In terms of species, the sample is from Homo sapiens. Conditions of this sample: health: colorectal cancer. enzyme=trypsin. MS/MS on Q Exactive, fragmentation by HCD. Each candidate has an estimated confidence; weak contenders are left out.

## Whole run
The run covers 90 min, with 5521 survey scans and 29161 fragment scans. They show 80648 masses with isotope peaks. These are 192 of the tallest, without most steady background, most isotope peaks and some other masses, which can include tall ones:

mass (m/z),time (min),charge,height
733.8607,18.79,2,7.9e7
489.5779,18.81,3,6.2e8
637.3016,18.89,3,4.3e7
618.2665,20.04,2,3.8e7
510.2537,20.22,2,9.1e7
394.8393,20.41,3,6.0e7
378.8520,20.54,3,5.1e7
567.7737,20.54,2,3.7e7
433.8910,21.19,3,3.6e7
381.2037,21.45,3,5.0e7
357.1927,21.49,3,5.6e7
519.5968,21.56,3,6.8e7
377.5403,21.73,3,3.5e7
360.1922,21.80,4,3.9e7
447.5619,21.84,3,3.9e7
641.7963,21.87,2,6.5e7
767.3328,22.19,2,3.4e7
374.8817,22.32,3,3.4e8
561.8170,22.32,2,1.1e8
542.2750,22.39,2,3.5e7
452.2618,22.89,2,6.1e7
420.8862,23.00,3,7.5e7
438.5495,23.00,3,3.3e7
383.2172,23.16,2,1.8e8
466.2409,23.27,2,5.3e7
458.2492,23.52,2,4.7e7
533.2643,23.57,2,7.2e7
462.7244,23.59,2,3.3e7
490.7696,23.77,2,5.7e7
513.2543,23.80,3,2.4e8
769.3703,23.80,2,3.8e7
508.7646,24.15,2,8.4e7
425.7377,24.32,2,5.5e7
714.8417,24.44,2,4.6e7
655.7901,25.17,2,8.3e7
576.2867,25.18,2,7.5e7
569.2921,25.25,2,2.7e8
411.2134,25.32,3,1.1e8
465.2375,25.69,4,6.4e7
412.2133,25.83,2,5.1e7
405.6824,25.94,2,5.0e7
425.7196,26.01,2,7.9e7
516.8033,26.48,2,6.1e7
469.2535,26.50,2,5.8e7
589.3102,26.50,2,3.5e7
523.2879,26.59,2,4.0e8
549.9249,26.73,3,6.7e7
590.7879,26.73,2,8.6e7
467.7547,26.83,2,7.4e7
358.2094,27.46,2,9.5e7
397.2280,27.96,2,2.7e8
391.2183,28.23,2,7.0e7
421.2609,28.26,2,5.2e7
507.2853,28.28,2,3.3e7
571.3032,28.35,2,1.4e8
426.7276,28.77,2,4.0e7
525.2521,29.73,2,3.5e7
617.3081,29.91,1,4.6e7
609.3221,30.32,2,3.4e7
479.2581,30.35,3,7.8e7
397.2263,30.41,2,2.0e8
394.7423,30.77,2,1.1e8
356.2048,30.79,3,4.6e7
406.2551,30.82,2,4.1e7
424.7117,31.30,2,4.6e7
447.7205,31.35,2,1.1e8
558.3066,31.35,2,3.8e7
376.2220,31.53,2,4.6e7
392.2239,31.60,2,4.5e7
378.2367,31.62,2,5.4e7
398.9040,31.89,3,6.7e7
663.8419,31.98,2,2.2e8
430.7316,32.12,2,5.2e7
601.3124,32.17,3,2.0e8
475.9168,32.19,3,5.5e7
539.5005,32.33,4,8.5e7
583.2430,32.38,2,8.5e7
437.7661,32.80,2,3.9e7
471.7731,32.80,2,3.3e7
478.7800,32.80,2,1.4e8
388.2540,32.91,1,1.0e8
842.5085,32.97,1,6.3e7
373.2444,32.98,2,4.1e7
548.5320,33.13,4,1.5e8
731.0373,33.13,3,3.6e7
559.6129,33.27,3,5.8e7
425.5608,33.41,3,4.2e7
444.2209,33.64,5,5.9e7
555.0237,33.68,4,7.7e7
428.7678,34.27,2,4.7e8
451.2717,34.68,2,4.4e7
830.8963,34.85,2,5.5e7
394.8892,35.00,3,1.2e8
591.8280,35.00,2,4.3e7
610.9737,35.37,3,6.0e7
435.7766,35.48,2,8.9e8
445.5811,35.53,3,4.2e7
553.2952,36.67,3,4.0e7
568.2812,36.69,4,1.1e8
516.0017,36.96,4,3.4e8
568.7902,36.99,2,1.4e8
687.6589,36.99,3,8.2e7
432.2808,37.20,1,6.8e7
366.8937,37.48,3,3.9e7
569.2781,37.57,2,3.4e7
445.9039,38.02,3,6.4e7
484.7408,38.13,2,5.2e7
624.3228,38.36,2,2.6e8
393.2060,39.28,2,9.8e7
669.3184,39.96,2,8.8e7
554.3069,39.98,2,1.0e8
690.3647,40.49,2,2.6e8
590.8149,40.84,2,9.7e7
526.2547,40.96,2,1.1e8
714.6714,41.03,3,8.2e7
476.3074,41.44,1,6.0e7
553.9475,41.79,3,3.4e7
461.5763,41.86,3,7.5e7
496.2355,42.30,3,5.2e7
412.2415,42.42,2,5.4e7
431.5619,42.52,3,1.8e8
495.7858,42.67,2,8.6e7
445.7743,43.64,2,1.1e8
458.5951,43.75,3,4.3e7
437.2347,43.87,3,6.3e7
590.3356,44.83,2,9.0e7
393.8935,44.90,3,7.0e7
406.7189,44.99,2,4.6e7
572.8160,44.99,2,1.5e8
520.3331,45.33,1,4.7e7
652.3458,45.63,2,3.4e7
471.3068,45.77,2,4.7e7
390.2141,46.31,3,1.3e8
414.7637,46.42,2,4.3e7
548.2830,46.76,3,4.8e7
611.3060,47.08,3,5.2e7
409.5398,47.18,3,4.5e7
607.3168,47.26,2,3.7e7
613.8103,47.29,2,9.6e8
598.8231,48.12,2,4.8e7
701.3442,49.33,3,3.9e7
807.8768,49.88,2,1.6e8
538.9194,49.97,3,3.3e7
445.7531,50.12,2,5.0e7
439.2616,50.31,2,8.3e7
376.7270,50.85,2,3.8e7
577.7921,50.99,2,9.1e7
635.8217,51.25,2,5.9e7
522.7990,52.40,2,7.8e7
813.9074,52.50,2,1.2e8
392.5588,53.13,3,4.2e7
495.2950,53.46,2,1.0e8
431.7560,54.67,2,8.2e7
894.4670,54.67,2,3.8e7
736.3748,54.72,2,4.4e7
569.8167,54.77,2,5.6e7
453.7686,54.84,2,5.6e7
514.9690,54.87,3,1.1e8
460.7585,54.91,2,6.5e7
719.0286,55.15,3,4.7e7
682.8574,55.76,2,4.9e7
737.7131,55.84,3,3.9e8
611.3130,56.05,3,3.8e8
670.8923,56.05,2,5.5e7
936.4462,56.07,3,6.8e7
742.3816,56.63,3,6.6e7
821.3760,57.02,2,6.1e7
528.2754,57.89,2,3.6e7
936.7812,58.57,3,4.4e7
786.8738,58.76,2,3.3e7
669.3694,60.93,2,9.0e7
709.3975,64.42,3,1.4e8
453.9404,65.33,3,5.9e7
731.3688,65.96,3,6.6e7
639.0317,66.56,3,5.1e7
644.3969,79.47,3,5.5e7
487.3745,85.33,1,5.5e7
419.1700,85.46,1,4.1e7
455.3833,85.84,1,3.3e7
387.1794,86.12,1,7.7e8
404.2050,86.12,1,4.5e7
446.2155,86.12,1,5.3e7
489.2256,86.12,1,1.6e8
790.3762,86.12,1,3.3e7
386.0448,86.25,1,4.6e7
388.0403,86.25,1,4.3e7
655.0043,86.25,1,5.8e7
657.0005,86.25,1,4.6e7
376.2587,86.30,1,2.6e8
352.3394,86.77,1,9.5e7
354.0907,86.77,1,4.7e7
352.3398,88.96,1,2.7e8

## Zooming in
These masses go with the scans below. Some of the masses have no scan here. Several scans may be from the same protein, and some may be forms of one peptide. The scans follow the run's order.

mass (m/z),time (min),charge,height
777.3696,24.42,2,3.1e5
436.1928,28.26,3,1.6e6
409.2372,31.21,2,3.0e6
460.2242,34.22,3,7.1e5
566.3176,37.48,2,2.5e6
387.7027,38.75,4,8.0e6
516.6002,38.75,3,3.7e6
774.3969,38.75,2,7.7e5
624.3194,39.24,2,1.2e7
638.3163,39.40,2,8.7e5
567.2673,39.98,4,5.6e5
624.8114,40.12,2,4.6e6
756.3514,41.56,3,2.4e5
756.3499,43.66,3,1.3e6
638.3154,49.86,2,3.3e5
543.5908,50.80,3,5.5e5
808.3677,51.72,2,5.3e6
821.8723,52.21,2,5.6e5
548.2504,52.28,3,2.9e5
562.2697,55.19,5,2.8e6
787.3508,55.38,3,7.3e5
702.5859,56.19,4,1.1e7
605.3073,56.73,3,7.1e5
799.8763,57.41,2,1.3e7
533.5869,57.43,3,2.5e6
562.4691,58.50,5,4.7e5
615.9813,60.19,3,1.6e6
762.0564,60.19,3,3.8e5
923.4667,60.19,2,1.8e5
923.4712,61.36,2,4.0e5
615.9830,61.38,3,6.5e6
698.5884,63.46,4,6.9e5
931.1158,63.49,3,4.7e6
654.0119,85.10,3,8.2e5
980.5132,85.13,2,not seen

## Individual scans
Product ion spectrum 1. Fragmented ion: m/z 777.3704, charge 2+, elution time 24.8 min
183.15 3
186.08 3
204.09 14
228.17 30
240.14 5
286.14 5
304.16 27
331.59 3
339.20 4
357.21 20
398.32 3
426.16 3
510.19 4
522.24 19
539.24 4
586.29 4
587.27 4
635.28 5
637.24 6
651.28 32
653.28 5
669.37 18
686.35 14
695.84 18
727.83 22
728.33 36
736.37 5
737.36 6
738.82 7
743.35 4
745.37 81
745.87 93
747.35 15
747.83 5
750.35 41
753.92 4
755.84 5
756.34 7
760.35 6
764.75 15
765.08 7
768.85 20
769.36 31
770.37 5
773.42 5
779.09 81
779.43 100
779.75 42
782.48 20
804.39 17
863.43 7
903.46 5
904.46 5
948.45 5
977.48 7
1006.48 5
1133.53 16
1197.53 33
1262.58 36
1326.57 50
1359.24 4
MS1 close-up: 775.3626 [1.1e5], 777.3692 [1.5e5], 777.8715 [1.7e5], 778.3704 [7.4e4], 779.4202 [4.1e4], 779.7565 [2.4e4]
Leading candidate: VKEGM[Dioxidation]NIVEAM[Oxidation]ER
Confidence: probable
Protein: Peptidyl-prolyl cis-trans isomerase A (PPIA, P62937)
Marked peaks: 228.17 b2 | 304.16 y2 | 339.20 b3-H2O | 357.21 b3 | 522.24 y4 | 651.28 y5 | 686.35 y6-CH4SO | 695.84 y12-CH4SO^2 | 727.83 y12^2 | 728.33 y12^2 M+1 | 745.37 prec-CH4SO^2 | 745.87 prec-CH4SO^2 M+1 | 750.35 y6 | 768.85 prec-NH3^2 | 769.36 prec-NH3^2 M+1 | 804.39 b7 | 863.43 y7 | 903.46 b8 | 977.48 y8 | 1133.53 y10-CH4SO | 1197.53 y10 | 1262.58 y11-CH4SO | 1326.57 y11

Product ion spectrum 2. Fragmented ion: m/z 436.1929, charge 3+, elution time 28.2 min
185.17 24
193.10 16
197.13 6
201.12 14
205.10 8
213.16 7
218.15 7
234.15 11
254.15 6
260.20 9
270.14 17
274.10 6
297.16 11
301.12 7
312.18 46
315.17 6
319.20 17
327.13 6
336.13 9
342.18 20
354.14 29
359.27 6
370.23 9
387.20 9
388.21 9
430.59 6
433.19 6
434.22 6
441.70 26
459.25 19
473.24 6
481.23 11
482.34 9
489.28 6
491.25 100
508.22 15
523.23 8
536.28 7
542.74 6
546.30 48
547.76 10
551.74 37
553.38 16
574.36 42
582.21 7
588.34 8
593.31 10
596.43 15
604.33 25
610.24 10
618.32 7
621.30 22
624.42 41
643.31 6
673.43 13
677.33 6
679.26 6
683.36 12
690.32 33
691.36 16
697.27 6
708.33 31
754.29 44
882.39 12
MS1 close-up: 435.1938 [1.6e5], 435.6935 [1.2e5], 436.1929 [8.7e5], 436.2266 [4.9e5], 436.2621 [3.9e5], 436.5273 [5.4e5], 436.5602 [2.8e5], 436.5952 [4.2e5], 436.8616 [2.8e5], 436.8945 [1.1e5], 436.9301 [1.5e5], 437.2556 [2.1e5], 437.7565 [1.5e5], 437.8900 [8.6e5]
Leading candidate: GFGYKGSC[Trioxidation]FHR
Confidence: probable
Protein: Peptidyl-prolyl cis-trans isomerase A (PPIA, P62937)
Marked peaks: 205.10 b2 | 312.18 y2 | 433.19 y7-NH3^2 | 441.70 y7^2 | 459.25 y3 | 523.23 y8^2 | 542.74 y9-H2O^2 | 551.74 y9^2 | 610.24 y4 | 679.26 y5-H2O | 697.27 y5 | 754.29 y6 | 882.39 y7

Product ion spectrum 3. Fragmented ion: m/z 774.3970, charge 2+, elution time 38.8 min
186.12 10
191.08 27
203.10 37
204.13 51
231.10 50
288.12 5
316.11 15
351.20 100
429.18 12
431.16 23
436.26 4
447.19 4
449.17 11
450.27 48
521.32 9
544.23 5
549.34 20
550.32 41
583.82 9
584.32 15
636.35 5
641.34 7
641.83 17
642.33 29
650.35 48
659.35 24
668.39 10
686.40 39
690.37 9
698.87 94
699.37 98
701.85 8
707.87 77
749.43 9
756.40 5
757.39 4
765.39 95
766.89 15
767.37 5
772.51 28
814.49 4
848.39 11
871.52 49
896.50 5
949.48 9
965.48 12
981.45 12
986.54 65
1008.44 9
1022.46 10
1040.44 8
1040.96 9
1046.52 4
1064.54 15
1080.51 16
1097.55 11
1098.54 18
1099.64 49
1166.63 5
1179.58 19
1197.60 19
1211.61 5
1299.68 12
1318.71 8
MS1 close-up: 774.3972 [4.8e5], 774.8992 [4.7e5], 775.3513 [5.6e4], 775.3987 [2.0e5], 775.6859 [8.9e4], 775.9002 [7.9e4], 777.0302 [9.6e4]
Leading candidate: TEW[Dioxidation]LDGKHVVFGK
Confidence: probable
Protein: Peptidyl-prolyl cis-trans isomerase A (PPIA, P62937)
Marked peaks: 186.12 y2-H2O | 203.10 a2 | 204.13 y2 | 231.10 b2 | 351.20 y3 | 431.16 b3-H2O | 436.26 y8^2 | 447.19 internal W[Dioxidation]LD | 449.17 b3 | 450.27 y4 | 549.34 y5 | 550.32 y10^2 | 650.35 y11-H2O^2 | 659.35 y11^2 | 686.40 y6 | 765.39 prec-H2O^2 | 814.49 y7 | 871.52 y8 | 981.45 b8-H2O | 986.54 y9 | 1080.51 b9-H2O | 1099.64 y10 | 1179.58 b10-H2O | 1197.60 b10 | 1299.68 y11-H2O

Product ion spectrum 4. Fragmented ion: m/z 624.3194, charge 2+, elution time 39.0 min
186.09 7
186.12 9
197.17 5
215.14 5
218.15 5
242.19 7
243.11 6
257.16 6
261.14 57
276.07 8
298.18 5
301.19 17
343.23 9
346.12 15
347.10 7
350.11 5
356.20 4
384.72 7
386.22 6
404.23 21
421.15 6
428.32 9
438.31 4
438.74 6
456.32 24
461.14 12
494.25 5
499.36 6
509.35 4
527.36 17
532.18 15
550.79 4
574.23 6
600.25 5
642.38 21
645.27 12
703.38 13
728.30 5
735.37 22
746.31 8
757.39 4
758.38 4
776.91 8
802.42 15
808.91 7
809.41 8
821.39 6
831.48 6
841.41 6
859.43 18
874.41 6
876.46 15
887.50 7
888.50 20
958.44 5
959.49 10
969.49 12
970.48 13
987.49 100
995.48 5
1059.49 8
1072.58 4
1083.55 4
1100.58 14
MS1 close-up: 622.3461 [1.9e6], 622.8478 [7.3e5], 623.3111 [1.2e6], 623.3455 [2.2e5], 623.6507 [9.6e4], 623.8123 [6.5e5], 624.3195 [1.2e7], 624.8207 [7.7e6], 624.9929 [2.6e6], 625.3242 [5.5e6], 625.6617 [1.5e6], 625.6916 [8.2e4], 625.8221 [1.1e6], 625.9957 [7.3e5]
Leading candidate: KITIADC[Carbamidomethyl]GQLE
Confidence: secure
Protein: Peptidyl-prolyl cis-trans isomerase A (PPIA, P62937)
Marked peaks: 186.09 internal GQ | 215.14 internal IT | 242.19 b2 | 261.14 y2 | 276.07 internal DC[Carbamidomethyl] | 343.23 b3 | 346.12 internal C[Carbamidomethyl]GQ | 428.32 a4 | 438.31 b4-H2O | 456.32 b4 | 461.14 internal DC[Carbamidomethyl]GQ | 494.25 b9^2 | 499.36 a5 | 509.35 b5-H2O | 527.36 b5 | 550.79 b10^2 | 642.38 b6 | 802.42 b7 | 859.43 b8 | 969.49 b9-H2O | 970.48 b9-NH3 | 987.49 b9 | 1072.58 a10 | 1083.55 b10-NH3 | 1100.58 b10

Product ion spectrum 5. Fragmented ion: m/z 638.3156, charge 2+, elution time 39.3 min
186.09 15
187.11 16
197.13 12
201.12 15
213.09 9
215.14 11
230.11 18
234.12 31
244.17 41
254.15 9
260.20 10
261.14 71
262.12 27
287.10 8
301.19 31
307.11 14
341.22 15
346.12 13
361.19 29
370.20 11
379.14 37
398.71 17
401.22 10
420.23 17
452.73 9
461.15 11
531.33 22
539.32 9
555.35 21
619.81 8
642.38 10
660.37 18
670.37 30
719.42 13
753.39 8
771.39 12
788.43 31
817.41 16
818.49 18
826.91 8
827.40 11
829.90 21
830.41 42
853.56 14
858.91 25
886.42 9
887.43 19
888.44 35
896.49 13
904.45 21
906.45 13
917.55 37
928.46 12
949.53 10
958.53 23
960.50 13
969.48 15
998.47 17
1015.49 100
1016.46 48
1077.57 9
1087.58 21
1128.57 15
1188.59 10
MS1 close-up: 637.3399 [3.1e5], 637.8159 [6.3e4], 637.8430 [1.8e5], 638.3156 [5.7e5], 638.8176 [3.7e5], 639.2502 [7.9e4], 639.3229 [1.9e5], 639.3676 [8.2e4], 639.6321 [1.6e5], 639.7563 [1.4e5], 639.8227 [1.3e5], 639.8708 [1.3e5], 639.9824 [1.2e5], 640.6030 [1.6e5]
Compared with scan 4, the neutral mass is about 27.99 Da heavier. Recurring here: scan 4's y2. Shifted by that mass: that scan's b5 to 555.35, b7 to 830.41, b8 to 887.43, b9 to 1015.49, b10 to 1128.57.
Leading candidate: KIT[Formyl]IADC[Carbamidomethyl]GQLE
Confidence: favoured
Lower-ranked matches: [Formyl]-KITIADC[Carbamidomethyl]GQLE, outside chance
Too few site-determining ions to place the modification firmly.
Protein: Peptidyl-prolyl cis-trans isomerase A (PPIA, P62937)
Marked peaks (first sequence): 261.14 y2 | 346.12 internal C[Carbamidomethyl]GQ | 461.15 internal DC[Carbamidomethyl]GQ | 555.35 b5 | 830.41 b7 | 887.43 b8 | 998.47 b9-NH3 | 1015.49 b9 | 1128.57 b10

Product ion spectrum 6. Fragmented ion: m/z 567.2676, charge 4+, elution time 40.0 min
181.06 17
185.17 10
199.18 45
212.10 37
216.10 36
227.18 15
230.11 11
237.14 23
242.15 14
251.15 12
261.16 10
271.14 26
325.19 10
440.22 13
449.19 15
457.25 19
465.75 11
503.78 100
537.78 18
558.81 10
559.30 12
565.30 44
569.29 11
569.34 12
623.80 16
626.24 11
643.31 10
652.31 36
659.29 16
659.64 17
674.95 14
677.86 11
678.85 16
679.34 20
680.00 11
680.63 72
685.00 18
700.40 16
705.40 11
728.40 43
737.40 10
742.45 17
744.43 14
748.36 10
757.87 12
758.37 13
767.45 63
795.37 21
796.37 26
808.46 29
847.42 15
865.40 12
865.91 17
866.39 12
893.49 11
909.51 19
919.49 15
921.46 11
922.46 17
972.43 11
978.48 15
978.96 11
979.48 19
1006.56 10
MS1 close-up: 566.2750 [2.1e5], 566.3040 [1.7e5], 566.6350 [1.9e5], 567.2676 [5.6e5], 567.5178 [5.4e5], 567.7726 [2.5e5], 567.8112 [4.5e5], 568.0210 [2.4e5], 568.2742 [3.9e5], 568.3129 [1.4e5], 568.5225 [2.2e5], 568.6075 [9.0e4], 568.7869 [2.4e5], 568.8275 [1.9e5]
Leading candidate: IIPGFM[Oxidation]C[Carbamidomethyl]QGGDFTRHNGTGGK
Confidence: probable
Protein: Peptidyl-prolyl cis-trans isomerase A (PPIA, P62937)
Marked peaks: 199.18 a2 | 227.18 b2 | 261.16 y3 | 537.78 y10^2 | 623.80 y12^2 | 643.31 y13-H2O^2 | 652.31 y13^2 | 680.63 y19^3

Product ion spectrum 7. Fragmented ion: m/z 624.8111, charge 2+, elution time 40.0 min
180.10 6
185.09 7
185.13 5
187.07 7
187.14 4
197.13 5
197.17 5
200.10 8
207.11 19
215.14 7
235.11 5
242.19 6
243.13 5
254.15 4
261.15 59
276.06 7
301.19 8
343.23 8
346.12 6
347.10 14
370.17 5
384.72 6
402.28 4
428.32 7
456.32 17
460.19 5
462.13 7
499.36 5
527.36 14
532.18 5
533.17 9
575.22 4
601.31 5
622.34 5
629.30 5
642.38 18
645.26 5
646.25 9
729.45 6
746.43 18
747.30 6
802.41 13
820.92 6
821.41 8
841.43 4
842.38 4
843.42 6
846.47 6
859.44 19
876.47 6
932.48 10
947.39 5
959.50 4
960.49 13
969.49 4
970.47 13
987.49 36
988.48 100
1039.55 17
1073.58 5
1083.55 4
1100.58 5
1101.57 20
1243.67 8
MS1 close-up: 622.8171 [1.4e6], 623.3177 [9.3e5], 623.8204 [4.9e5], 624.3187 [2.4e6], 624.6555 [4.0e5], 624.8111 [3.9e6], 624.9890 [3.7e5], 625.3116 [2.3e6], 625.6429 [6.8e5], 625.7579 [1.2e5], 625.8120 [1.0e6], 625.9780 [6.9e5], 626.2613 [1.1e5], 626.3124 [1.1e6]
Relative to scan 4, the neutral mass is about 0.98 Da heavier. The peaks in common include scan 4's b2, b3, b4, b5, b6, b7, b8 and y2. Shifted by that mass: that scan's b9 to 988.48, b10 to 1101.57.
Leading candidate: KITIADC[Carbamidomethyl]GQ[Deamidated]LE
Confidence: favoured
Lower-ranked matches: KITIADC[Carbamidomethyl]GQLE picked at isotope +1, outside chance
The 1 Da shift has two readings: isotope or deamidation.
Protein: Peptidyl-prolyl cis-trans isomerase A (PPIA, P62937)
Marked peaks (first sequence): 185.13 internal IA | 187.07 internal AD | 187.14 internal IT-CO | 197.13 internal IT-H2O | 215.14 internal IT | 242.19 b2 | 243.13 y2-H2O | 261.15 y2 | 276.06 internal DC[Carbamidomethyl] | 343.23 b3 | 347.10 internal ADC[Carbamidomethyl] | 428.32 a4 | 456.32 b4 | 460.19 internal IADC[Carbamidomethyl] | 462.13 internal DC[Carbamidomethyl]GQ[Deamidated] | 499.36 a5 | 527.36 b5 | 642.38 b6 | 802.41 b7 | 841.43 b8-H2O | 859.44 b8 | 960.49 a9 | 970.47 b9-H2O | 988.48 b9 | 1083.55 b10-H2O | 1101.57 b10

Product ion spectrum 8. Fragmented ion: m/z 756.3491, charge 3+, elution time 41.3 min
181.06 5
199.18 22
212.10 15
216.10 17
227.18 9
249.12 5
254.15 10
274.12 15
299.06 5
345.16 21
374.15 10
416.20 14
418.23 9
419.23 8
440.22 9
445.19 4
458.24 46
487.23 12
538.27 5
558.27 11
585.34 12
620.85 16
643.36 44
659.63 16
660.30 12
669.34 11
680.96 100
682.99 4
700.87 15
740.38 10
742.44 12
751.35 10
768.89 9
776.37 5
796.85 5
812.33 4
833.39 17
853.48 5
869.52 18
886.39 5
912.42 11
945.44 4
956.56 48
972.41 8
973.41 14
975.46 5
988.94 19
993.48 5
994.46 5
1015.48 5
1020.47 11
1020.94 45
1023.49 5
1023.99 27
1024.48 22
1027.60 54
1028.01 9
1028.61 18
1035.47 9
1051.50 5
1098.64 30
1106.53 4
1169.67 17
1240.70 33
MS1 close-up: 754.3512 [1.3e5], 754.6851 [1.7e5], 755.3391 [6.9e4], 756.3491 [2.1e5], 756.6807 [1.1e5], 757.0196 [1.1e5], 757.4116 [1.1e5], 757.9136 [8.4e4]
Relative to scan 6, the neutral mass is about 0.98 Da heavier. The peaks in common include that scan's b2. Moved by the same mass, divided by the ion's charge: that scan's y10^2 to 538.27, y19^3 to 680.96.
Leading candidate: IIPGFM[Oxidation]C[Carbamidomethyl]QGGDFTRHN[Deamidated]GTGGK
Confidence: favoured
Protein: Peptidyl-prolyl cis-trans isomerase A (PPIA, P62937), if the peptide is right
Marked peaks: 199.18 a2 | 227.18 b2 | 419.23 y5 | 538.27 y10^2 | 680.96 y19^3 | 796.85 y15^2 | 945.44 b8-H2O | 972.41 y18^2 | 988.94 y19-CH4SO^2 | 1020.47 b9 | 1020.94 y19^2

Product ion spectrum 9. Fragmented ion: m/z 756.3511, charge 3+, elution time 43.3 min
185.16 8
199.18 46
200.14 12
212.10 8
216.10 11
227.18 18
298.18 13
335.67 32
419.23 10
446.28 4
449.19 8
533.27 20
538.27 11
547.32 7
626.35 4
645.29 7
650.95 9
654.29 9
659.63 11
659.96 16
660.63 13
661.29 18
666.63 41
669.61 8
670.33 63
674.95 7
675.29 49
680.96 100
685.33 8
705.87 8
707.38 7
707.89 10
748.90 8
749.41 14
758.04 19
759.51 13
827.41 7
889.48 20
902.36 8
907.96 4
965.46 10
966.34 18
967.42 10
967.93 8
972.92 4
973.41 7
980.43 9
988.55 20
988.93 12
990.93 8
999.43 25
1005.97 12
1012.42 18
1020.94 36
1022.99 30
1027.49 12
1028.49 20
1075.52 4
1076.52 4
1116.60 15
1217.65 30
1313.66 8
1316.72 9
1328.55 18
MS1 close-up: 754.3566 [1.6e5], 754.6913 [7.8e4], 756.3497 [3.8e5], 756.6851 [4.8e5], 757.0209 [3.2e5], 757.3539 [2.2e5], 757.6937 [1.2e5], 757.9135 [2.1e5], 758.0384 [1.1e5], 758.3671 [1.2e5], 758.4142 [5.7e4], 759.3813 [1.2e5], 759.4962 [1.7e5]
Leading candidate: IIPGFM[Oxidation]C[Carbamidomethyl]QGGDFTR[Deamidated]HNGTGGK
Confidence: outside chance
Lower-ranked matches: IIP[Oxidation]GFMC[Carbamidomethyl]QGGDFTR[Deamidated]HNGTGGK, outside chance
Too few site-determining ions to place the modification firmly.
Protein: Peptidyl-prolyl cis-trans isomerase A (PPIA, P62937), if the peptide is right
Marked peaks (first sequence): 199.18 a2 | 216.10 internal GTG | 227.18 b2 | 335.67 y7^2 | 419.23 y5 | 449.19 internal PGFM[Oxidation] | 533.27 y6 | 538.27 y10^2 | 670.33 y7 | 680.96 y19^3 | 827.41 y8 | 988.93 y19-CH4SO^2 | 1012.42 y19-NH3^2 | 1020.94 y19^2

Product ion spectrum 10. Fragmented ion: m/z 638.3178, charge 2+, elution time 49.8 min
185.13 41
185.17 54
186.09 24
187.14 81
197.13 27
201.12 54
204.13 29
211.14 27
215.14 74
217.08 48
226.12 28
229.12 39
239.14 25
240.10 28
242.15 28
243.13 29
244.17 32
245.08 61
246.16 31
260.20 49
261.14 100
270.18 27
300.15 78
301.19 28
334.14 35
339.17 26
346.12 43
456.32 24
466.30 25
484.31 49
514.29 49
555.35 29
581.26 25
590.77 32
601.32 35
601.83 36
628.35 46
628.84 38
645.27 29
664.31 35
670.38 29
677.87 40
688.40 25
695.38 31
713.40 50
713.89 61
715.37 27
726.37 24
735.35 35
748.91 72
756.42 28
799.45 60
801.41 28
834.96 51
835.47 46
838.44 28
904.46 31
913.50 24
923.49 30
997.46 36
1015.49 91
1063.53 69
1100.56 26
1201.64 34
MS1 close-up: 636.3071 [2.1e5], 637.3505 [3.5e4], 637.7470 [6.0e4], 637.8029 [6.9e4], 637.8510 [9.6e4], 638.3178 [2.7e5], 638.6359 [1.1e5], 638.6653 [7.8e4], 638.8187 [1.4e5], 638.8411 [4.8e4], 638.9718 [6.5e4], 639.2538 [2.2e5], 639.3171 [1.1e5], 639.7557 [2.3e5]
Relative to scan 4, the neutral mass is about 28.00 Da heavier. Shared peaks include that scan's y2. Moved by the same mass: scan 4's b2 to 270.18, b4 to 484.31, b5 to 555.35, b6 to 670.38, b9 to 1015.49.
Leading candidate: K[Formyl]ITIADC[Carbamidomethyl]GQLE
Confidence: uncertain
Lower-ranked matches: [Formyl]-KITIADC[Carbamidomethyl]GQLE, outside chance
Too few site-determining ions to place the modification firmly.
Protein: Peptidyl-prolyl cis-trans isomerase A (PPIA, P62937)
Marked peaks (first sequence): 243.13 y2-H2O | 261.14 y2 | 270.18 b2 | 456.32 a4 | 466.30 b4-H2O | 484.31 b4 | 555.35 b5 | 670.38 b6 | 997.46 b9-H2O | 1015.49 b9

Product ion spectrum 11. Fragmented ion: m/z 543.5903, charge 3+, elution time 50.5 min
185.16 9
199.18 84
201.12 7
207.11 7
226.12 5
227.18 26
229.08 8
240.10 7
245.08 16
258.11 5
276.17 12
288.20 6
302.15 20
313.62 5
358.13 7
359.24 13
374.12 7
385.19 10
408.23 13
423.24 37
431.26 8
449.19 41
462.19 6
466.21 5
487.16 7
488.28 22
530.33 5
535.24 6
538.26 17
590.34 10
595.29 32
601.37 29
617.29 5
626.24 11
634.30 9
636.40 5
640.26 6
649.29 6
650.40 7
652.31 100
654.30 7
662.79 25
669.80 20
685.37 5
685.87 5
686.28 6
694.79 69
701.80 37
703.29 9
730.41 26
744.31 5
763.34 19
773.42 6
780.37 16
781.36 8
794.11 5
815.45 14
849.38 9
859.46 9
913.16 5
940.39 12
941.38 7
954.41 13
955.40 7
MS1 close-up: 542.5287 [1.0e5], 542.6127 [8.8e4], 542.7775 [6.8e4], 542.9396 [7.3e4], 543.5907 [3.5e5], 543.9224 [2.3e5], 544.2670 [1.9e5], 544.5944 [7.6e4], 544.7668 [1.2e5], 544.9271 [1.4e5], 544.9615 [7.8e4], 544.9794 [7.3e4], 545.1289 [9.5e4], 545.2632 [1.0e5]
Leading candidate: IIPGFM[Oxidation]C[Propionamide]QGGDFTR
Confidence: favoured
Lower-ranked matches: IIP[Oxidation]GFMC[Propionamide]QGGDFTR, outside chance
Too few site-determining ions to place the modification firmly.
Protein: Peptidyl-prolyl cis-trans isomerase A (PPIA, P62937) (or a close relative)
Marked peaks (first sequence): 199.18 a2 | 227.18 b2 | 276.17 y2 | 302.15 internal PGF | 423.24 y3 | 449.19 internal PGFM[Oxidation] | 538.26 y4 | 595.29 y5 | 634.30 y6-H2O | 652.31 y6 | 669.80 y12-CH4SO^2 | 701.80 y12^2 | 763.34 y7-NH3 | 780.37 y7 | 954.41 y8

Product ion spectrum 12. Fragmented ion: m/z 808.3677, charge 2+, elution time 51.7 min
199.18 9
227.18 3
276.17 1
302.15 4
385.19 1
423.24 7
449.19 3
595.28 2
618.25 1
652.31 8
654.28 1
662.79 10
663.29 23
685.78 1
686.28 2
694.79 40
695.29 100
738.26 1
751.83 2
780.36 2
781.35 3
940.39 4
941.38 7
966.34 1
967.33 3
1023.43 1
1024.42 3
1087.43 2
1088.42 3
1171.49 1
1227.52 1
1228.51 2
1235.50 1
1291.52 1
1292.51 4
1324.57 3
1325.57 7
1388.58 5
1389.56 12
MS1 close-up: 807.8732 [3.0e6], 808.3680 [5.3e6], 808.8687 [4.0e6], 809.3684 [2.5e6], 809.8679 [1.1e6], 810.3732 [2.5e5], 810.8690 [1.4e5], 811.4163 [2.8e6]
Leading candidate: IIPGFM[Oxidation]C[Carbamidomethyl]Q[Deamidated]GGDFTR
Confidence: secure
Protein: Peptidyl-prolyl cis-trans isomerase A (PPIA, P62937) (or a close relative)
Marked peaks: 199.18 a2 | 227.18 b2 | 276.17 y2 | 302.15 internal PGF | 423.24 y3 | 449.19 internal PGFM[Oxidation] | 595.28 y5 | 618.25 y10^2 | 652.31 y6 | 663.29 y12-CH4SO^2 | 686.28 y12-H2O^2 | 695.29 y12^2 | 738.26 internal PGFM[Oxidation]C[Carbamidomethyl]Q[Deamidated] | 751.83 y13^2 | 781.35 y7 | 941.38 y8 | 1024.42 y9-CH4SO | 1088.42 y9 | 1171.49 y10-CH4SO | 1228.51 y11-CH4SO | 1235.50 y10 | 1292.51 y11 | 1325.57 y12-CH4SO | 1389.56 y12

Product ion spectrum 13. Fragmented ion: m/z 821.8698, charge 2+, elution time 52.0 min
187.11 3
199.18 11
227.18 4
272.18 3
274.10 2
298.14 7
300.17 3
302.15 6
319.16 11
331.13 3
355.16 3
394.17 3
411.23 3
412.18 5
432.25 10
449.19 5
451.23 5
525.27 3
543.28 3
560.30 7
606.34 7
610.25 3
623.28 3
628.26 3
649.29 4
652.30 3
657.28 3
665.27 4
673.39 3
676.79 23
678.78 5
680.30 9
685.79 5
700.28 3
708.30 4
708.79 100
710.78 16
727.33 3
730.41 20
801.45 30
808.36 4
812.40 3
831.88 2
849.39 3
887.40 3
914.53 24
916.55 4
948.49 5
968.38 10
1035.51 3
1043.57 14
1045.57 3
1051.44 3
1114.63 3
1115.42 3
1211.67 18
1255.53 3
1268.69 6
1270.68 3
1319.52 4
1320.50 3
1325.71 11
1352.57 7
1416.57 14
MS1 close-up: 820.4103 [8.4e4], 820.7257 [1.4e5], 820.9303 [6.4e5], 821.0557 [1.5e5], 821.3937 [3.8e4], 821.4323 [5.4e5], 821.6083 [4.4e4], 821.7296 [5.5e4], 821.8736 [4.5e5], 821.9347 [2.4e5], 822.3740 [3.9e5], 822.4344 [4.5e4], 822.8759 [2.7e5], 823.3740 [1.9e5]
Against scan 12, this peptide measures about 27.00 Da heavier. The peaks in common include that scan's b2. Moved by the same mass: scan 12's y7 to 808.36, y8 to 968.38, y9 to 1115.42, y11 to 1319.52, y12 to 1416.57.
Leading candidate: IIPGFM[Oxidation]C[Carbamidomethyl]QGGDFT[Formyl]R
Confidence: probable
Protein: Peptidyl-prolyl cis-trans isomerase A (PPIA, P62937) (or a close relative)
Marked peaks: 199.18 a2 | 227.18 b2 | 302.15 internal PGF | 449.19 internal PGFM[Oxidation] | 451.23 y3 | 623.28 y5 | 676.79 y12-CH4SO^2 | 680.30 y6 | 700.28 y12-NH3^2 | 708.79 y12^2 | 808.36 y7 | 968.38 y8 | 1115.42 y9 | 1319.52 y11 | 1352.57 y12-CH4SO | 1416.57 y12

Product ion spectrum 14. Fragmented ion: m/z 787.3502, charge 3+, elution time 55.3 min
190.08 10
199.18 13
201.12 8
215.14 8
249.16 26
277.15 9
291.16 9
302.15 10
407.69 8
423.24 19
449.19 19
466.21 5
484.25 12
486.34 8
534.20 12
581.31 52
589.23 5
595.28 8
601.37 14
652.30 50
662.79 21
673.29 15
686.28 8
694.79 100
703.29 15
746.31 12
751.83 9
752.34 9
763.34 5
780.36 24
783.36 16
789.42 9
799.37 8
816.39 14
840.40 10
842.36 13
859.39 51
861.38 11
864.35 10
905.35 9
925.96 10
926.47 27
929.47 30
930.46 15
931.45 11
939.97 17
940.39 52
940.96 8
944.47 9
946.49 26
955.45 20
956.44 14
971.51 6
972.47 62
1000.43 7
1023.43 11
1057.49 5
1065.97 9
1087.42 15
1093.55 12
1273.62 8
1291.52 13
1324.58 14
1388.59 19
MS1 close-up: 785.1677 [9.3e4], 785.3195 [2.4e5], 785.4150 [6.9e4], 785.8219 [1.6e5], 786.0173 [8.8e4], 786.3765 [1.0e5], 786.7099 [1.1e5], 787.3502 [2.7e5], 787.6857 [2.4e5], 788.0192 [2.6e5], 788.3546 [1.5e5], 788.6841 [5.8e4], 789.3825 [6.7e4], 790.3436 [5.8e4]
Against scan 12, the neutral mass is about 744.31 Da heavier. The peaks in common include scan 12's y3, y5 and y6.
Leading candidate: GSC[Carbamidomethyl]FHR[Deamidated]IIPGFM[Oxidation]C[Carbamidomethyl]QGGDFTR
Confidence: probable
Protein: Peptidyl-prolyl cis-trans isomerase A (PPIA, P62937) (or a close relative)
Marked peaks: 302.15 internal PGF | 423.24 y3 | 449.19 internal PGFM[Oxidation] | 589.23 b5 | 595.28 y5 | 652.30 y6 | 662.79 y12-CH4SO^2 | 686.28 y12-NH3^2 | 694.79 y12^2 | 746.31 b6 | 763.34 y7-NH3 | 780.36 y7 | 799.37 y14-NH3^2 | 842.36 b7-NH3 | 859.39 b7 | 940.39 y8 | 955.45 b8-NH3 | 972.47 b8 | 1023.43 y9-CH4SO | 1087.42 y9 | 1273.62 b11 | 1291.52 y11 | 1324.58 y12-CH4SO | 1388.59 y12

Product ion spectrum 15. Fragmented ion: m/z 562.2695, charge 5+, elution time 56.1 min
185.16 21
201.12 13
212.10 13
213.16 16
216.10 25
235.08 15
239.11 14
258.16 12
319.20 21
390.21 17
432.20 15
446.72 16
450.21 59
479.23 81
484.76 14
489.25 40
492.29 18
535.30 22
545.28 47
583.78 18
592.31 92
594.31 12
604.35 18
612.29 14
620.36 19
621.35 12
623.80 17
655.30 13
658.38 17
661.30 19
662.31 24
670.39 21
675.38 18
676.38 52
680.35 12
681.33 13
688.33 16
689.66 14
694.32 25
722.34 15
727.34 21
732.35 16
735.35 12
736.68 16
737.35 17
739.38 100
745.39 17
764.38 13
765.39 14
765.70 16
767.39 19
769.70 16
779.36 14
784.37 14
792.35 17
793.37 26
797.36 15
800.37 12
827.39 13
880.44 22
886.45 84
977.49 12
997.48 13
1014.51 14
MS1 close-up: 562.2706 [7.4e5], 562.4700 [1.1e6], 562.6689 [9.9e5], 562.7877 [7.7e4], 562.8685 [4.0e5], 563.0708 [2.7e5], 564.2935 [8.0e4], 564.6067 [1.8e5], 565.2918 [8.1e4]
Leading candidate: HTGPGILSM[Oxidation]ANAGPNTNGSQFFIC[Carbamidomethyl]TAK
Confidence: probable
Protein: Peptidyl-prolyl cis-trans isomerase A (PPIA, P62937)
Marked peaks: 201.12 y2-NH3 | 212.10 internal PN | 216.10 internal NT | 235.08 internal SM[Oxidation] | 239.11 b2 | 319.20 y3 | 432.20 b5-H2O | 446.72 b9-H2O^2 | 450.21 b5 | 479.23 y4 | 545.28 b6-H2O | 583.78 b12^2 | 592.31 y5 | 612.29 b13^2 | 676.38 b7 | 735.35 y13-H2O^2 | 739.38 y6 | 784.37 y14-NH3^2 | 886.45 y7 | 997.48 y8-NH3 | 1014.51 y8

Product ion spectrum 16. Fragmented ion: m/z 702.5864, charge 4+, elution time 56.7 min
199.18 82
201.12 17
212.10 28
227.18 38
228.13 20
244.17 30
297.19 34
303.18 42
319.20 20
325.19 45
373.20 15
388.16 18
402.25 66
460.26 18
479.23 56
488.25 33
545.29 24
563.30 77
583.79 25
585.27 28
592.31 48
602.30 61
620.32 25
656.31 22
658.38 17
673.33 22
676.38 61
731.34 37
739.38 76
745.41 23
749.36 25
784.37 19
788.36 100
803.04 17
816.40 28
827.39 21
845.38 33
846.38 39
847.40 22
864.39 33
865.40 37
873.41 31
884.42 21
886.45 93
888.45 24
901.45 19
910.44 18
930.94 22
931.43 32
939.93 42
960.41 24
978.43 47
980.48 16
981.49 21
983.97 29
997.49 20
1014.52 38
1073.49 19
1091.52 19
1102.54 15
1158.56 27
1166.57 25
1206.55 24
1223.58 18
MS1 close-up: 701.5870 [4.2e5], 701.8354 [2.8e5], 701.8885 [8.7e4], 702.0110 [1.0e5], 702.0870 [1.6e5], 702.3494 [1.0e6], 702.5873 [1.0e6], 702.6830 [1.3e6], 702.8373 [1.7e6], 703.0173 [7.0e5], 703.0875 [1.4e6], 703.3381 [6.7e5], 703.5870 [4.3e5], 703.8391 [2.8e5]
Same neutral mass as scan 15, in a different charge state. The peaks in common include that scan's b7, b12^2, y3, y4, y5, y6, y7 and y8.
Leading candidate: HTGPGILSM[Oxidation]ANAGPNTNGSQFFIC[Carbamidomethyl]TAK
Confidence: secure
Protein: Peptidyl-prolyl cis-trans isomerase A (PPIA, P62937)
Marked peaks: 201.12 y2-NH3 | 212.10 internal GPG | 319.20 y3 | 325.19 internal GPGI | 373.20 b8-H2O^2 | 479.23 y4 | 545.29 b6-H2O | 563.30 b6 | 583.79 b12^2 | 592.31 y5 | 658.38 b7-H2O | 676.38 b7 | 739.38 y6 | 745.41 b8-H2O | 784.37 y14-NH3^2 | 886.45 y7 | 910.44 b9 | 981.49 b10 | 997.49 y8-NH3 | 1014.52 y8 | 1158.56 y10 | 1166.57 b12 | 1206.55 b13-NH3 | 1223.58 b13

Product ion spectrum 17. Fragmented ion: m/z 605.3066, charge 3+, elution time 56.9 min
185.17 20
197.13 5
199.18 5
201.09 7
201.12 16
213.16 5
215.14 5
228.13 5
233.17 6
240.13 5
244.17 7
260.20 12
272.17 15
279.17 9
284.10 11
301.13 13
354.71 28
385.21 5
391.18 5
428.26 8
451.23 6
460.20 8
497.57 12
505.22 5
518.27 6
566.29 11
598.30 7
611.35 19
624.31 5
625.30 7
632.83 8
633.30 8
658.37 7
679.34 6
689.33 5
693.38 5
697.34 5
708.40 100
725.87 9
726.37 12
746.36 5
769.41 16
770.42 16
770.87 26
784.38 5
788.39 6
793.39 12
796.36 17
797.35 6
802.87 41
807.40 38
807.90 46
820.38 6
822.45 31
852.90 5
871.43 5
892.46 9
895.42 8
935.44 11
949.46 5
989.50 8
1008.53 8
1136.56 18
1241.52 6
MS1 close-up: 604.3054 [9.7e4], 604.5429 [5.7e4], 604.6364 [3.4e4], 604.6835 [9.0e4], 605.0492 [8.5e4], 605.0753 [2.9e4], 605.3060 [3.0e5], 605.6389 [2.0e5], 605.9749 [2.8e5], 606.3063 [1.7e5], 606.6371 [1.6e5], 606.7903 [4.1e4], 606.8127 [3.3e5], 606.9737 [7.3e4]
Leading candidate: SIYGEKFED[Dehydrated]ENFILK
Confidence: outside chance
Lower-ranked matches: SIYGEKFE[Dehydrated]DENFILK, outside chance; SIYGEKFEDE[Dehydrated]NFILK, outside chance
Too few site-determining ions to place the modification firmly.
Protein: Peptidyl-prolyl cis-trans isomerase A (PPIA, P62937), if the peptide is right
Marked peaks (first sequence): 201.12 b2 | 260.20 y2 | 624.31 y10-NH3^2 | 632.83 y10^2 | 725.87 y12^2 | 726.37 y12^2 M+1 | 807.40 y13^2 | 807.90 y13^2 M+1 | 989.50 y8 | 1136.56 y9

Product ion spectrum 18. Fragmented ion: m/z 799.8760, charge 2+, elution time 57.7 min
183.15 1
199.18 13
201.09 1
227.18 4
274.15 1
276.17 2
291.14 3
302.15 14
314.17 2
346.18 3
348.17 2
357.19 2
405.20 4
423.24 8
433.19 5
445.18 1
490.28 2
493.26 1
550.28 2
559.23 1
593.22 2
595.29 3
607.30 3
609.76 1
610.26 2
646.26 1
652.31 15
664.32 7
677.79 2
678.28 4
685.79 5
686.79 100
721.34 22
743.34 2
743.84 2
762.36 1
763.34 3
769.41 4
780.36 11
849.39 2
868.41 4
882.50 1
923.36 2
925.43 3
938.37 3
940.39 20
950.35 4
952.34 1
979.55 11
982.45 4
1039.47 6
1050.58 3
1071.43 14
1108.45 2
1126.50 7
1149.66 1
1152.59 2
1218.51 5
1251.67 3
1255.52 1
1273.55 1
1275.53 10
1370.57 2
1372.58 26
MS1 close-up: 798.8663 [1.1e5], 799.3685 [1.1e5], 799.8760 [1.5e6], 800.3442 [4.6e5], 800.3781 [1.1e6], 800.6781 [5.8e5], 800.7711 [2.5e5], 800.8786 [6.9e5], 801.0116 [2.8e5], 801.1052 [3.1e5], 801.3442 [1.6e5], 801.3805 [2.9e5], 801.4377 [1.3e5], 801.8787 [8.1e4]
Compared with scan 12, the neutral mass is about 16.98 Da lighter. Shared peaks include that scan's b2, y2, y3, y5 and y6. Moved by the same mass, divided by the ion's charge: scan 12's y9 to 1071.43, y10 to 1218.51, y10^2 to 609.76, y11 to 1275.53, y12 to 1372.58.
Leading candidate: IIPGFMC[Carbamidomethyl]QGGDFTR
Confidence: secure
Protein: Peptidyl-prolyl cis-trans isomerase A (PPIA, P62937) (or a close relative)
Marked peaks: 199.18 a2 | 227.18 b2 | 276.17 y2 | 302.15 internal PGF | 423.24 y3 | 433.19 internal PGFM | 593.22 internal PGFMC[Carbamidomethyl] | 595.29 y5 | 609.76 y10^2 | 610.26 y10^2 M+1 | 652.31 y6 | 677.79 y12-H2O^2 | 678.28 y12-NH3^2 | 686.79 y12^2 | 743.34 y13^2 | 743.84 y13^2 M+1 | 763.34 y7-NH3 | 780.36 y7 | 940.39 y8 | 1071.43 y9 | 1218.51 y10 | 1275.53 y11 | 1372.58 y12
Probably co-isolated: GGGFGGGSSFGGGSGFSGGGFGGGGFGGGR, 3+, precursor 800.35. Ions: 346.18 y4 | 607.30 y7 | 664.32 y8 | 721.34 y9 | 868.41 y10 | 925.43 y11 | 982.45 y12 | 1039.47 y13 | 1126.50 y14

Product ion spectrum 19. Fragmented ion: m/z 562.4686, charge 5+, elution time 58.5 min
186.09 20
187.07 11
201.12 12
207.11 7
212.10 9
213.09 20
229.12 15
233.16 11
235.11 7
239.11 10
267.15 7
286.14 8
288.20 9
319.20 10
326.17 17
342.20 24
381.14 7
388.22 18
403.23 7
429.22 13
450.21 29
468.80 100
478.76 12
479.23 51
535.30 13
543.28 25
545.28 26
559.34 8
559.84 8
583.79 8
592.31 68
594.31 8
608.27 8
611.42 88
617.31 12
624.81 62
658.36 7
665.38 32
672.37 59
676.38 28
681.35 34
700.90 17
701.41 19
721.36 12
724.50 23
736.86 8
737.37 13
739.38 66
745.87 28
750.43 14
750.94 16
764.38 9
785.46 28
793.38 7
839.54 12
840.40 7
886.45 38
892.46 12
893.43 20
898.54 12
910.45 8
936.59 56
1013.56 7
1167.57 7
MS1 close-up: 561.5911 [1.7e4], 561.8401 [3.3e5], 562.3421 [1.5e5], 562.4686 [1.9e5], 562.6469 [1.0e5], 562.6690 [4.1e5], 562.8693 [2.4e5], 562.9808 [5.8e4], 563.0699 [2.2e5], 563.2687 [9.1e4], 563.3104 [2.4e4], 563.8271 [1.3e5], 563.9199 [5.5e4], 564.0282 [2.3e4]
Compared with scan 16, this peptide measures about 0.99 Da heavier. Shared peaks include scan 16's b7, b9, b12^2, y3, y4, y5, y6 and y7.
Leading candidate: HTGPGILSM[Oxidation]ANAGPNTN[Deamidated]GSQFFIC[Carbamidomethyl]TAK
Confidence: uncertain
Lower-ranked matches: HTGPGILSM[Oxidation]ANAGPN[Deamidated]TNGSQFFIC[Carbamidomethyl]TAK, outside chance; HTGPGILSM[Oxidation]ANAGPNTNGSQ[Deamidated]FFIC[Carbamidomethyl]TAK, outside chance
Too few site-determining ions to place the modification firmly.
Protein: Peptidyl-prolyl cis-trans isomerase A (PPIA, P62937), if the peptide is right
Marked peaks (first sequence): 201.12 y2-NH3 | 212.10 internal GPG | 239.11 b2 | 319.20 y3 | 450.21 b5 | 479.23 y4 | 545.28 b6-H2O | 583.79 b12^2 | 592.31 y5 | 658.36 b7-H2O | 676.38 b7 | 739.38 y6 | 793.38 y14^2 | 886.45 y7 | 910.45 b9

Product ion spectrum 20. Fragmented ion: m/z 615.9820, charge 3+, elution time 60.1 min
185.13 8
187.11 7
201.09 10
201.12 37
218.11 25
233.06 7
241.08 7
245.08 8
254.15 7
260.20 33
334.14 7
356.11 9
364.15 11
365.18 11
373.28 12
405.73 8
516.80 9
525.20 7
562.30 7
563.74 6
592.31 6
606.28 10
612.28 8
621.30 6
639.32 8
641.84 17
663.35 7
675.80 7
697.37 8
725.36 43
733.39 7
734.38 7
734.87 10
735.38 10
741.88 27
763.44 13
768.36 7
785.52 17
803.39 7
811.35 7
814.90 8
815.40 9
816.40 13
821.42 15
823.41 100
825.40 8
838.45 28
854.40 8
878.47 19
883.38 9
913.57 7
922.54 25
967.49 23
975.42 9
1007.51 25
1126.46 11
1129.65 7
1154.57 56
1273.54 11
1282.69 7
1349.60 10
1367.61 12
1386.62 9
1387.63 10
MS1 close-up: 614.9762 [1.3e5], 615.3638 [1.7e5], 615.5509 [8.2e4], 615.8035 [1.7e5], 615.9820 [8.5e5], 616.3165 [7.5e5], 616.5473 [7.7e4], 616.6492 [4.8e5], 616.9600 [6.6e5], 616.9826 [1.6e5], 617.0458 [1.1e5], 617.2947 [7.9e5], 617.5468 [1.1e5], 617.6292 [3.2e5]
Leading candidate: SIYGE[Methyl]KFEDENFILK
Confidence: probable
Protein: Peptidyl-prolyl cis-trans isomerase A (PPIA, P62937)
Marked peaks: 201.09 internal GE[Methyl] | 201.12 b2 | 245.08 internal ED | 260.20 y2 | 364.15 internal YGE[Methyl] | 373.28 y3 | 641.84 y10^2 | 741.88 y12^2 | 763.44 y6 | 814.90 y13-NH3^2 | 815.40 y13-NH3^2 M+1 | 821.42 b7-H2O | 823.41 y13^2 | 878.47 y7 | 1007.51 y8 | 1154.57 y9

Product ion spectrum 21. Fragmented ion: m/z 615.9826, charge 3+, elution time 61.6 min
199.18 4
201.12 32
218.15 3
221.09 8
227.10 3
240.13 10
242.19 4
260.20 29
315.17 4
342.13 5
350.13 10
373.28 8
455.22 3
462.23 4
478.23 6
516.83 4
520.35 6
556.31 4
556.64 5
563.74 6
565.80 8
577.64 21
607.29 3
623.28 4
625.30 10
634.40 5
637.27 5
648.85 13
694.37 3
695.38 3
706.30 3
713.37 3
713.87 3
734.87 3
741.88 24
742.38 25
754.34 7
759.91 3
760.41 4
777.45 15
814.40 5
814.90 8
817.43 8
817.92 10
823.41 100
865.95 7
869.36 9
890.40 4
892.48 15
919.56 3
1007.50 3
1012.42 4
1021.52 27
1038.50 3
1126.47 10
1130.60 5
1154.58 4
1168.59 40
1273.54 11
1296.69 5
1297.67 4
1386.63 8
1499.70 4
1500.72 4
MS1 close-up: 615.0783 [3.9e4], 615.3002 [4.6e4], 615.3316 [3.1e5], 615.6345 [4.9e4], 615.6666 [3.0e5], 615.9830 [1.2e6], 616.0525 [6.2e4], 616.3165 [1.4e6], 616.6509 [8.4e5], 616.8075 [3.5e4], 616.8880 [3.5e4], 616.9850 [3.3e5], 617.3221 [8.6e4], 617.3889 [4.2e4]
Same precursor as scan 20, but 2 min later. A modification may sit on another residue here, which would move the fragments between the two sites. Shared peaks include scan 20's b2, y2, y3, y12^2 and y13^2.
Leading candidate: SIYGEKFEDE[Methyl]NFILK
Confidence: probable
Protein: Peptidyl-prolyl cis-trans isomerase A (PPIA, P62937)
Marked peaks: 201.12 b2 | 221.09 internal YG | 242.19 y2-H2O | 260.20 y2 | 315.17 internal GEK | 350.13 internal YGE | 373.28 y3 | 462.23 internal GEKF | 478.23 internal YGEK | 520.35 y4 | 634.40 y5 | 648.85 y10^2 | 713.37 y11^2 | 713.87 y11^2 M+1 | 741.88 y12^2 | 742.38 y12^2 M+1 | 777.45 y6 | 814.40 y13-H2O^2 | 814.90 y13-NH3^2 | 823.41 y13^2 | 892.48 y7 | 1021.52 y8 | 1168.59 y9 | 1296.69 y10

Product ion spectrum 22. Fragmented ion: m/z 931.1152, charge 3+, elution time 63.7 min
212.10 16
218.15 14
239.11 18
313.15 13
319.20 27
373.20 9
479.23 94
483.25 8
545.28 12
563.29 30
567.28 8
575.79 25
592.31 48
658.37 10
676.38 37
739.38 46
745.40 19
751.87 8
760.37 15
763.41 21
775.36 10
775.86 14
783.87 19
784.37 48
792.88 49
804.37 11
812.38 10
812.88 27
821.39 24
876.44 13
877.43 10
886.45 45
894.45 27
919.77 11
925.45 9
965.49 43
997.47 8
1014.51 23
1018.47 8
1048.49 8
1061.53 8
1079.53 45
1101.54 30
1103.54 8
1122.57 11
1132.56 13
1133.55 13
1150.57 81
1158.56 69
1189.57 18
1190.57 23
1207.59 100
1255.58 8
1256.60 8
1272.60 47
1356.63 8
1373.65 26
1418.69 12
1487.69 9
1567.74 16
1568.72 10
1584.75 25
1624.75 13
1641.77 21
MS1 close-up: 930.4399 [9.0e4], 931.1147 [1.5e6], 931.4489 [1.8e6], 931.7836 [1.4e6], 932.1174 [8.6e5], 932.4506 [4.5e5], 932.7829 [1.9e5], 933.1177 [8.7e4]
Against scan 15, the neutral mass is about 15.99 Da lighter. Recurring here: that scan's b2, b7, y3, y4, y5, y6, y7 and y8. Shifted by that mass, divided by the ion's charge: scan 15's b12^2 to 575.79.
Leading candidate: HTGPGILSMANAGPNTNGSQFFIC[Carbamidomethyl]TAK
Confidence: secure
Protein: Peptidyl-prolyl cis-trans isomerase A (PPIA, P62937)
Marked peaks: 212.10 internal PN | 218.15 y2 | 239.11 b2 | 313.15 internal PNT | 319.20 y3 | 373.20 b8-H2O^2 | 479.23 y4 | 483.25 b10^2 | 545.28 b6-H2O | 563.29 b6 | 575.79 b12^2 | 592.31 y5 | 658.37 b7-H2O | 676.38 b7 | 739.38 y6 | 745.40 b8-H2O | 760.37 b16^2 | 763.41 b8 | 783.87 y14-H2O^2 | 784.37 y14-NH3^2 | 792.88 y14^2 | 812.38 y15-H2O^2 | 812.88 y15-NH3^2 | 821.39 y15^2 | 876.44 b9-H2O | 886.45 y7 | 894.45 b9 | 965.49 b10 | 997.47 y8-NH3 | 1014.51 y8 | 1018.47 b21-NH3^2 | 1061.53 b11-H2O | 1079.53 b11 | 1101.54 y9 | 1122.57 a12 | 1132.56 b12-H2O | 1133.55 b12-NH3 | 1150.57 b12 | 1158.56 y10 | 1189.57 b13-H2O | 1190.57 b13-NH3 | 1207.59 b13 | 1255.58 y11-NH3 | 1256.60 y11-NH3 M+1 | 1272.60 y11 | 1356.63 y12-NH3 | 1373.65 y12 | 1418.69 b15 | 1487.69 y13 | 1584.75 y14 | 1624.75 y15-NH3 | 1641.77 y15

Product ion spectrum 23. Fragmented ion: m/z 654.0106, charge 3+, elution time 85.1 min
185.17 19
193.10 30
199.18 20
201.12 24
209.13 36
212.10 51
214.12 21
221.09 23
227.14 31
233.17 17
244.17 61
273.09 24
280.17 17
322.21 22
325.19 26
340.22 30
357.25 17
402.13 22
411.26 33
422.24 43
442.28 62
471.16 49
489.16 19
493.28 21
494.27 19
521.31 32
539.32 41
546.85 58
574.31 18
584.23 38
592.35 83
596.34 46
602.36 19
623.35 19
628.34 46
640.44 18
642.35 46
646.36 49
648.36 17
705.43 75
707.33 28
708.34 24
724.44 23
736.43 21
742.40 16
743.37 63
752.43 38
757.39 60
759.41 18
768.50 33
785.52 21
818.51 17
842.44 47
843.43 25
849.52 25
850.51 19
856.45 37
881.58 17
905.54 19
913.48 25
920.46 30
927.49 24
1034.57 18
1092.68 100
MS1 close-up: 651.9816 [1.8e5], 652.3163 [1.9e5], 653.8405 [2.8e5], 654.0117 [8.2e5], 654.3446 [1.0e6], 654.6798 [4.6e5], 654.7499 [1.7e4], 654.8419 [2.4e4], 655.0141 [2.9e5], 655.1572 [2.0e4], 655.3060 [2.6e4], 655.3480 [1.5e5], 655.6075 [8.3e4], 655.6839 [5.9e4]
Leading candidate: none found

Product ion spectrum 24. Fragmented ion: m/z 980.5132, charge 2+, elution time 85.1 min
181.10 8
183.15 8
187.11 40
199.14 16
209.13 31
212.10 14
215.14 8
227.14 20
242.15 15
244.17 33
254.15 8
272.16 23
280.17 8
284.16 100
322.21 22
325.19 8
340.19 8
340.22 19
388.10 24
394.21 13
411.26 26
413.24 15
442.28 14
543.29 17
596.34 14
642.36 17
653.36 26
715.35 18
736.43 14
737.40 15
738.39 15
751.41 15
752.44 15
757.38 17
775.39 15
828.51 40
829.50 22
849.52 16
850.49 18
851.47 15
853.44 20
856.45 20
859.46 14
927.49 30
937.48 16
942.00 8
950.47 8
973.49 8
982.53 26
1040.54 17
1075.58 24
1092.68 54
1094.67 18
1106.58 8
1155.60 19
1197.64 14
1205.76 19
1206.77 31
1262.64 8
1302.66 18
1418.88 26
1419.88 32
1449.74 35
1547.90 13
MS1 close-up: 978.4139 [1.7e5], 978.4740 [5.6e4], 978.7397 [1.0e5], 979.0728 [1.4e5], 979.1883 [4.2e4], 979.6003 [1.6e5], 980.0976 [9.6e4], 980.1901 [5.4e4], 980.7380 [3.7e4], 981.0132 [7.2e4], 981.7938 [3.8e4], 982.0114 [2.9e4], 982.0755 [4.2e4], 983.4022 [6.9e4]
Leading candidate: VNPTVFFDIAVDGE[Methyl]PLGR
Confidence: uncertain
Protein: Peptidyl-prolyl cis-trans isomerase A (PPIA, P62937), if the peptide is right
Marked peaks: 394.21 b4-H2O | 442.28 y4 | 642.36 y6 | 757.38 y7 | 856.45 y8 | 927.49 y9 | 1155.60 y11 | 1302.66 y12 | 1449.74 y13

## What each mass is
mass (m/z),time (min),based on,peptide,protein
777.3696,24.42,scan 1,VKEGM[Dioxidation]NIVEAM[Oxidation]ER,PPIA
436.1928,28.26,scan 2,GFGYKGSC[Trioxidation]FHR,PPIA
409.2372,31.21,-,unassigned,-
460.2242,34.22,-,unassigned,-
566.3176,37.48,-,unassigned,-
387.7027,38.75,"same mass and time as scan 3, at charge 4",TEW[Dioxidation]LDGKHVVFGK,PPIA
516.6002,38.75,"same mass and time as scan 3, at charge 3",TEW[Dioxidation]LDGKHVVFGK,PPIA
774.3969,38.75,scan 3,TEW[Dioxidation]LDGKHVVFGK,PPIA
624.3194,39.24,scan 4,KITIADC[Carbamidomethyl]GQLE,PPIA
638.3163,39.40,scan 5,KIT[Formyl]IADC[Carbamidomethyl]GQLE (site uncertain),PPIA
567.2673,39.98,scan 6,IIPGFM[Oxidation]C[Carbamidomethyl]QGGDFTRHNGTGGK,PPIA
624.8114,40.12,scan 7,KITIADC[Carbamidomethyl]GQ[Deamidated]LE (uncertain),PPIA
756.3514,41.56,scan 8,IIPGFM[Oxidation]C[Carbamidomethyl]QGGDFTRHN[Deamidated]GTGGK (uncertain),"PPIA, if the peptide is right"
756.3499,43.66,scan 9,IIPGFM[Oxidation]C[Carbamidomethyl]QGGDFTR[Deamidated]HNGTGGK (only a guess),"PPIA, if the peptide is right"
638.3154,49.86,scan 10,K[Formyl]ITIADC[Carbamidomethyl]GQLE (site uncertain),PPIA
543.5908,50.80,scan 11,IIPGFM[Oxidation]C[Propionamide]QGGDFTR (site uncertain),PPIA (or a close relative)
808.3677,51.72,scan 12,IIPGFM[Oxidation]C[Carbamidomethyl]Q[Deamidated]GGDFTR,PPIA (or a close relative)
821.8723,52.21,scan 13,IIPGFM[Oxidation]C[Carbamidomethyl]QGGDFT[Formyl]R,PPIA (or a close relative)
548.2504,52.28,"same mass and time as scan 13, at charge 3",IIPGFM[Oxidation]C[Carbamidomethyl]QGGDFT[Formyl]R,PPIA (or a close relative)
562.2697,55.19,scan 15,HTGPGILSM[Oxidation]ANAGPNTNGSQFFIC[Carbamidomethyl]TAK,PPIA
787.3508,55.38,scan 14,GSC[Carbamidomethyl]FHR[Deamidated]IIPGFM[Oxidation]C[Carbamidomethyl]QGGDFTR,PPIA (or a close relative)
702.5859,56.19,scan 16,HTGPGILSM[Oxidation]ANAGPNTNGSQFFIC[Carbamidomethyl]TAK,PPIA
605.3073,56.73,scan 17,SIYGEKFED[Dehydrated]ENFILK (only a guess),"PPIA, if the peptide is right"
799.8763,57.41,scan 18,IIPGFMC[Carbamidomethyl]QGGDFTR,PPIA (or a close relative)
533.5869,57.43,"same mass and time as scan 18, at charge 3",IIPGFMC[Carbamidomethyl]QGGDFTR,PPIA (or a close relative)
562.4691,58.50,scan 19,HTGPGILSM[Oxidation]ANAGPNTN[Deamidated]GSQFFIC[Carbamidomethyl]TAK (uncertain),"PPIA, if the peptide is right"
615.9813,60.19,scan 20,SIYGE[Methyl]KFEDENFILK,PPIA
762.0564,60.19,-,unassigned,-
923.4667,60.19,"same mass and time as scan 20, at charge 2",SIYGE[Methyl]KFEDENFILK,PPIA
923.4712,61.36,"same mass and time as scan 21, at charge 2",SIYGEKFEDE[Methyl]NFILK,PPIA
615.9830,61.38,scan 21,SIYGEKFEDE[Methyl]NFILK,PPIA
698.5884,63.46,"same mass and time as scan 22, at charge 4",HTGPGILSMANAGPNTNGSQFFIC[Carbamidomethyl]TAK,PPIA
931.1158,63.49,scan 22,HTGPGILSMANAGPNTNGSQFFIC[Carbamidomethyl]TAK,PPIA
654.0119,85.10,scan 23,unassigned,-
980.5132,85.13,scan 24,VNPTVFFDIAVDGE[Methyl]PLGR (only a guess),"PPIA, if the peptide is right"

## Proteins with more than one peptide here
- Scans 1, 2, 3, 4, 5, 6, 7, 10, 11, 12, 13, 14, 15, 16, 18, 20, 21 and 22: 9 peptides of Peptidyl-prolyl cis-trans isomerase A (PPIA, P62937). These scans cover residues 45-144 and 155-165 of its 165 residues. 2 of the peptides could also come from a close relative. Scans 8, 9, 17, 19 and 24 may belong here too.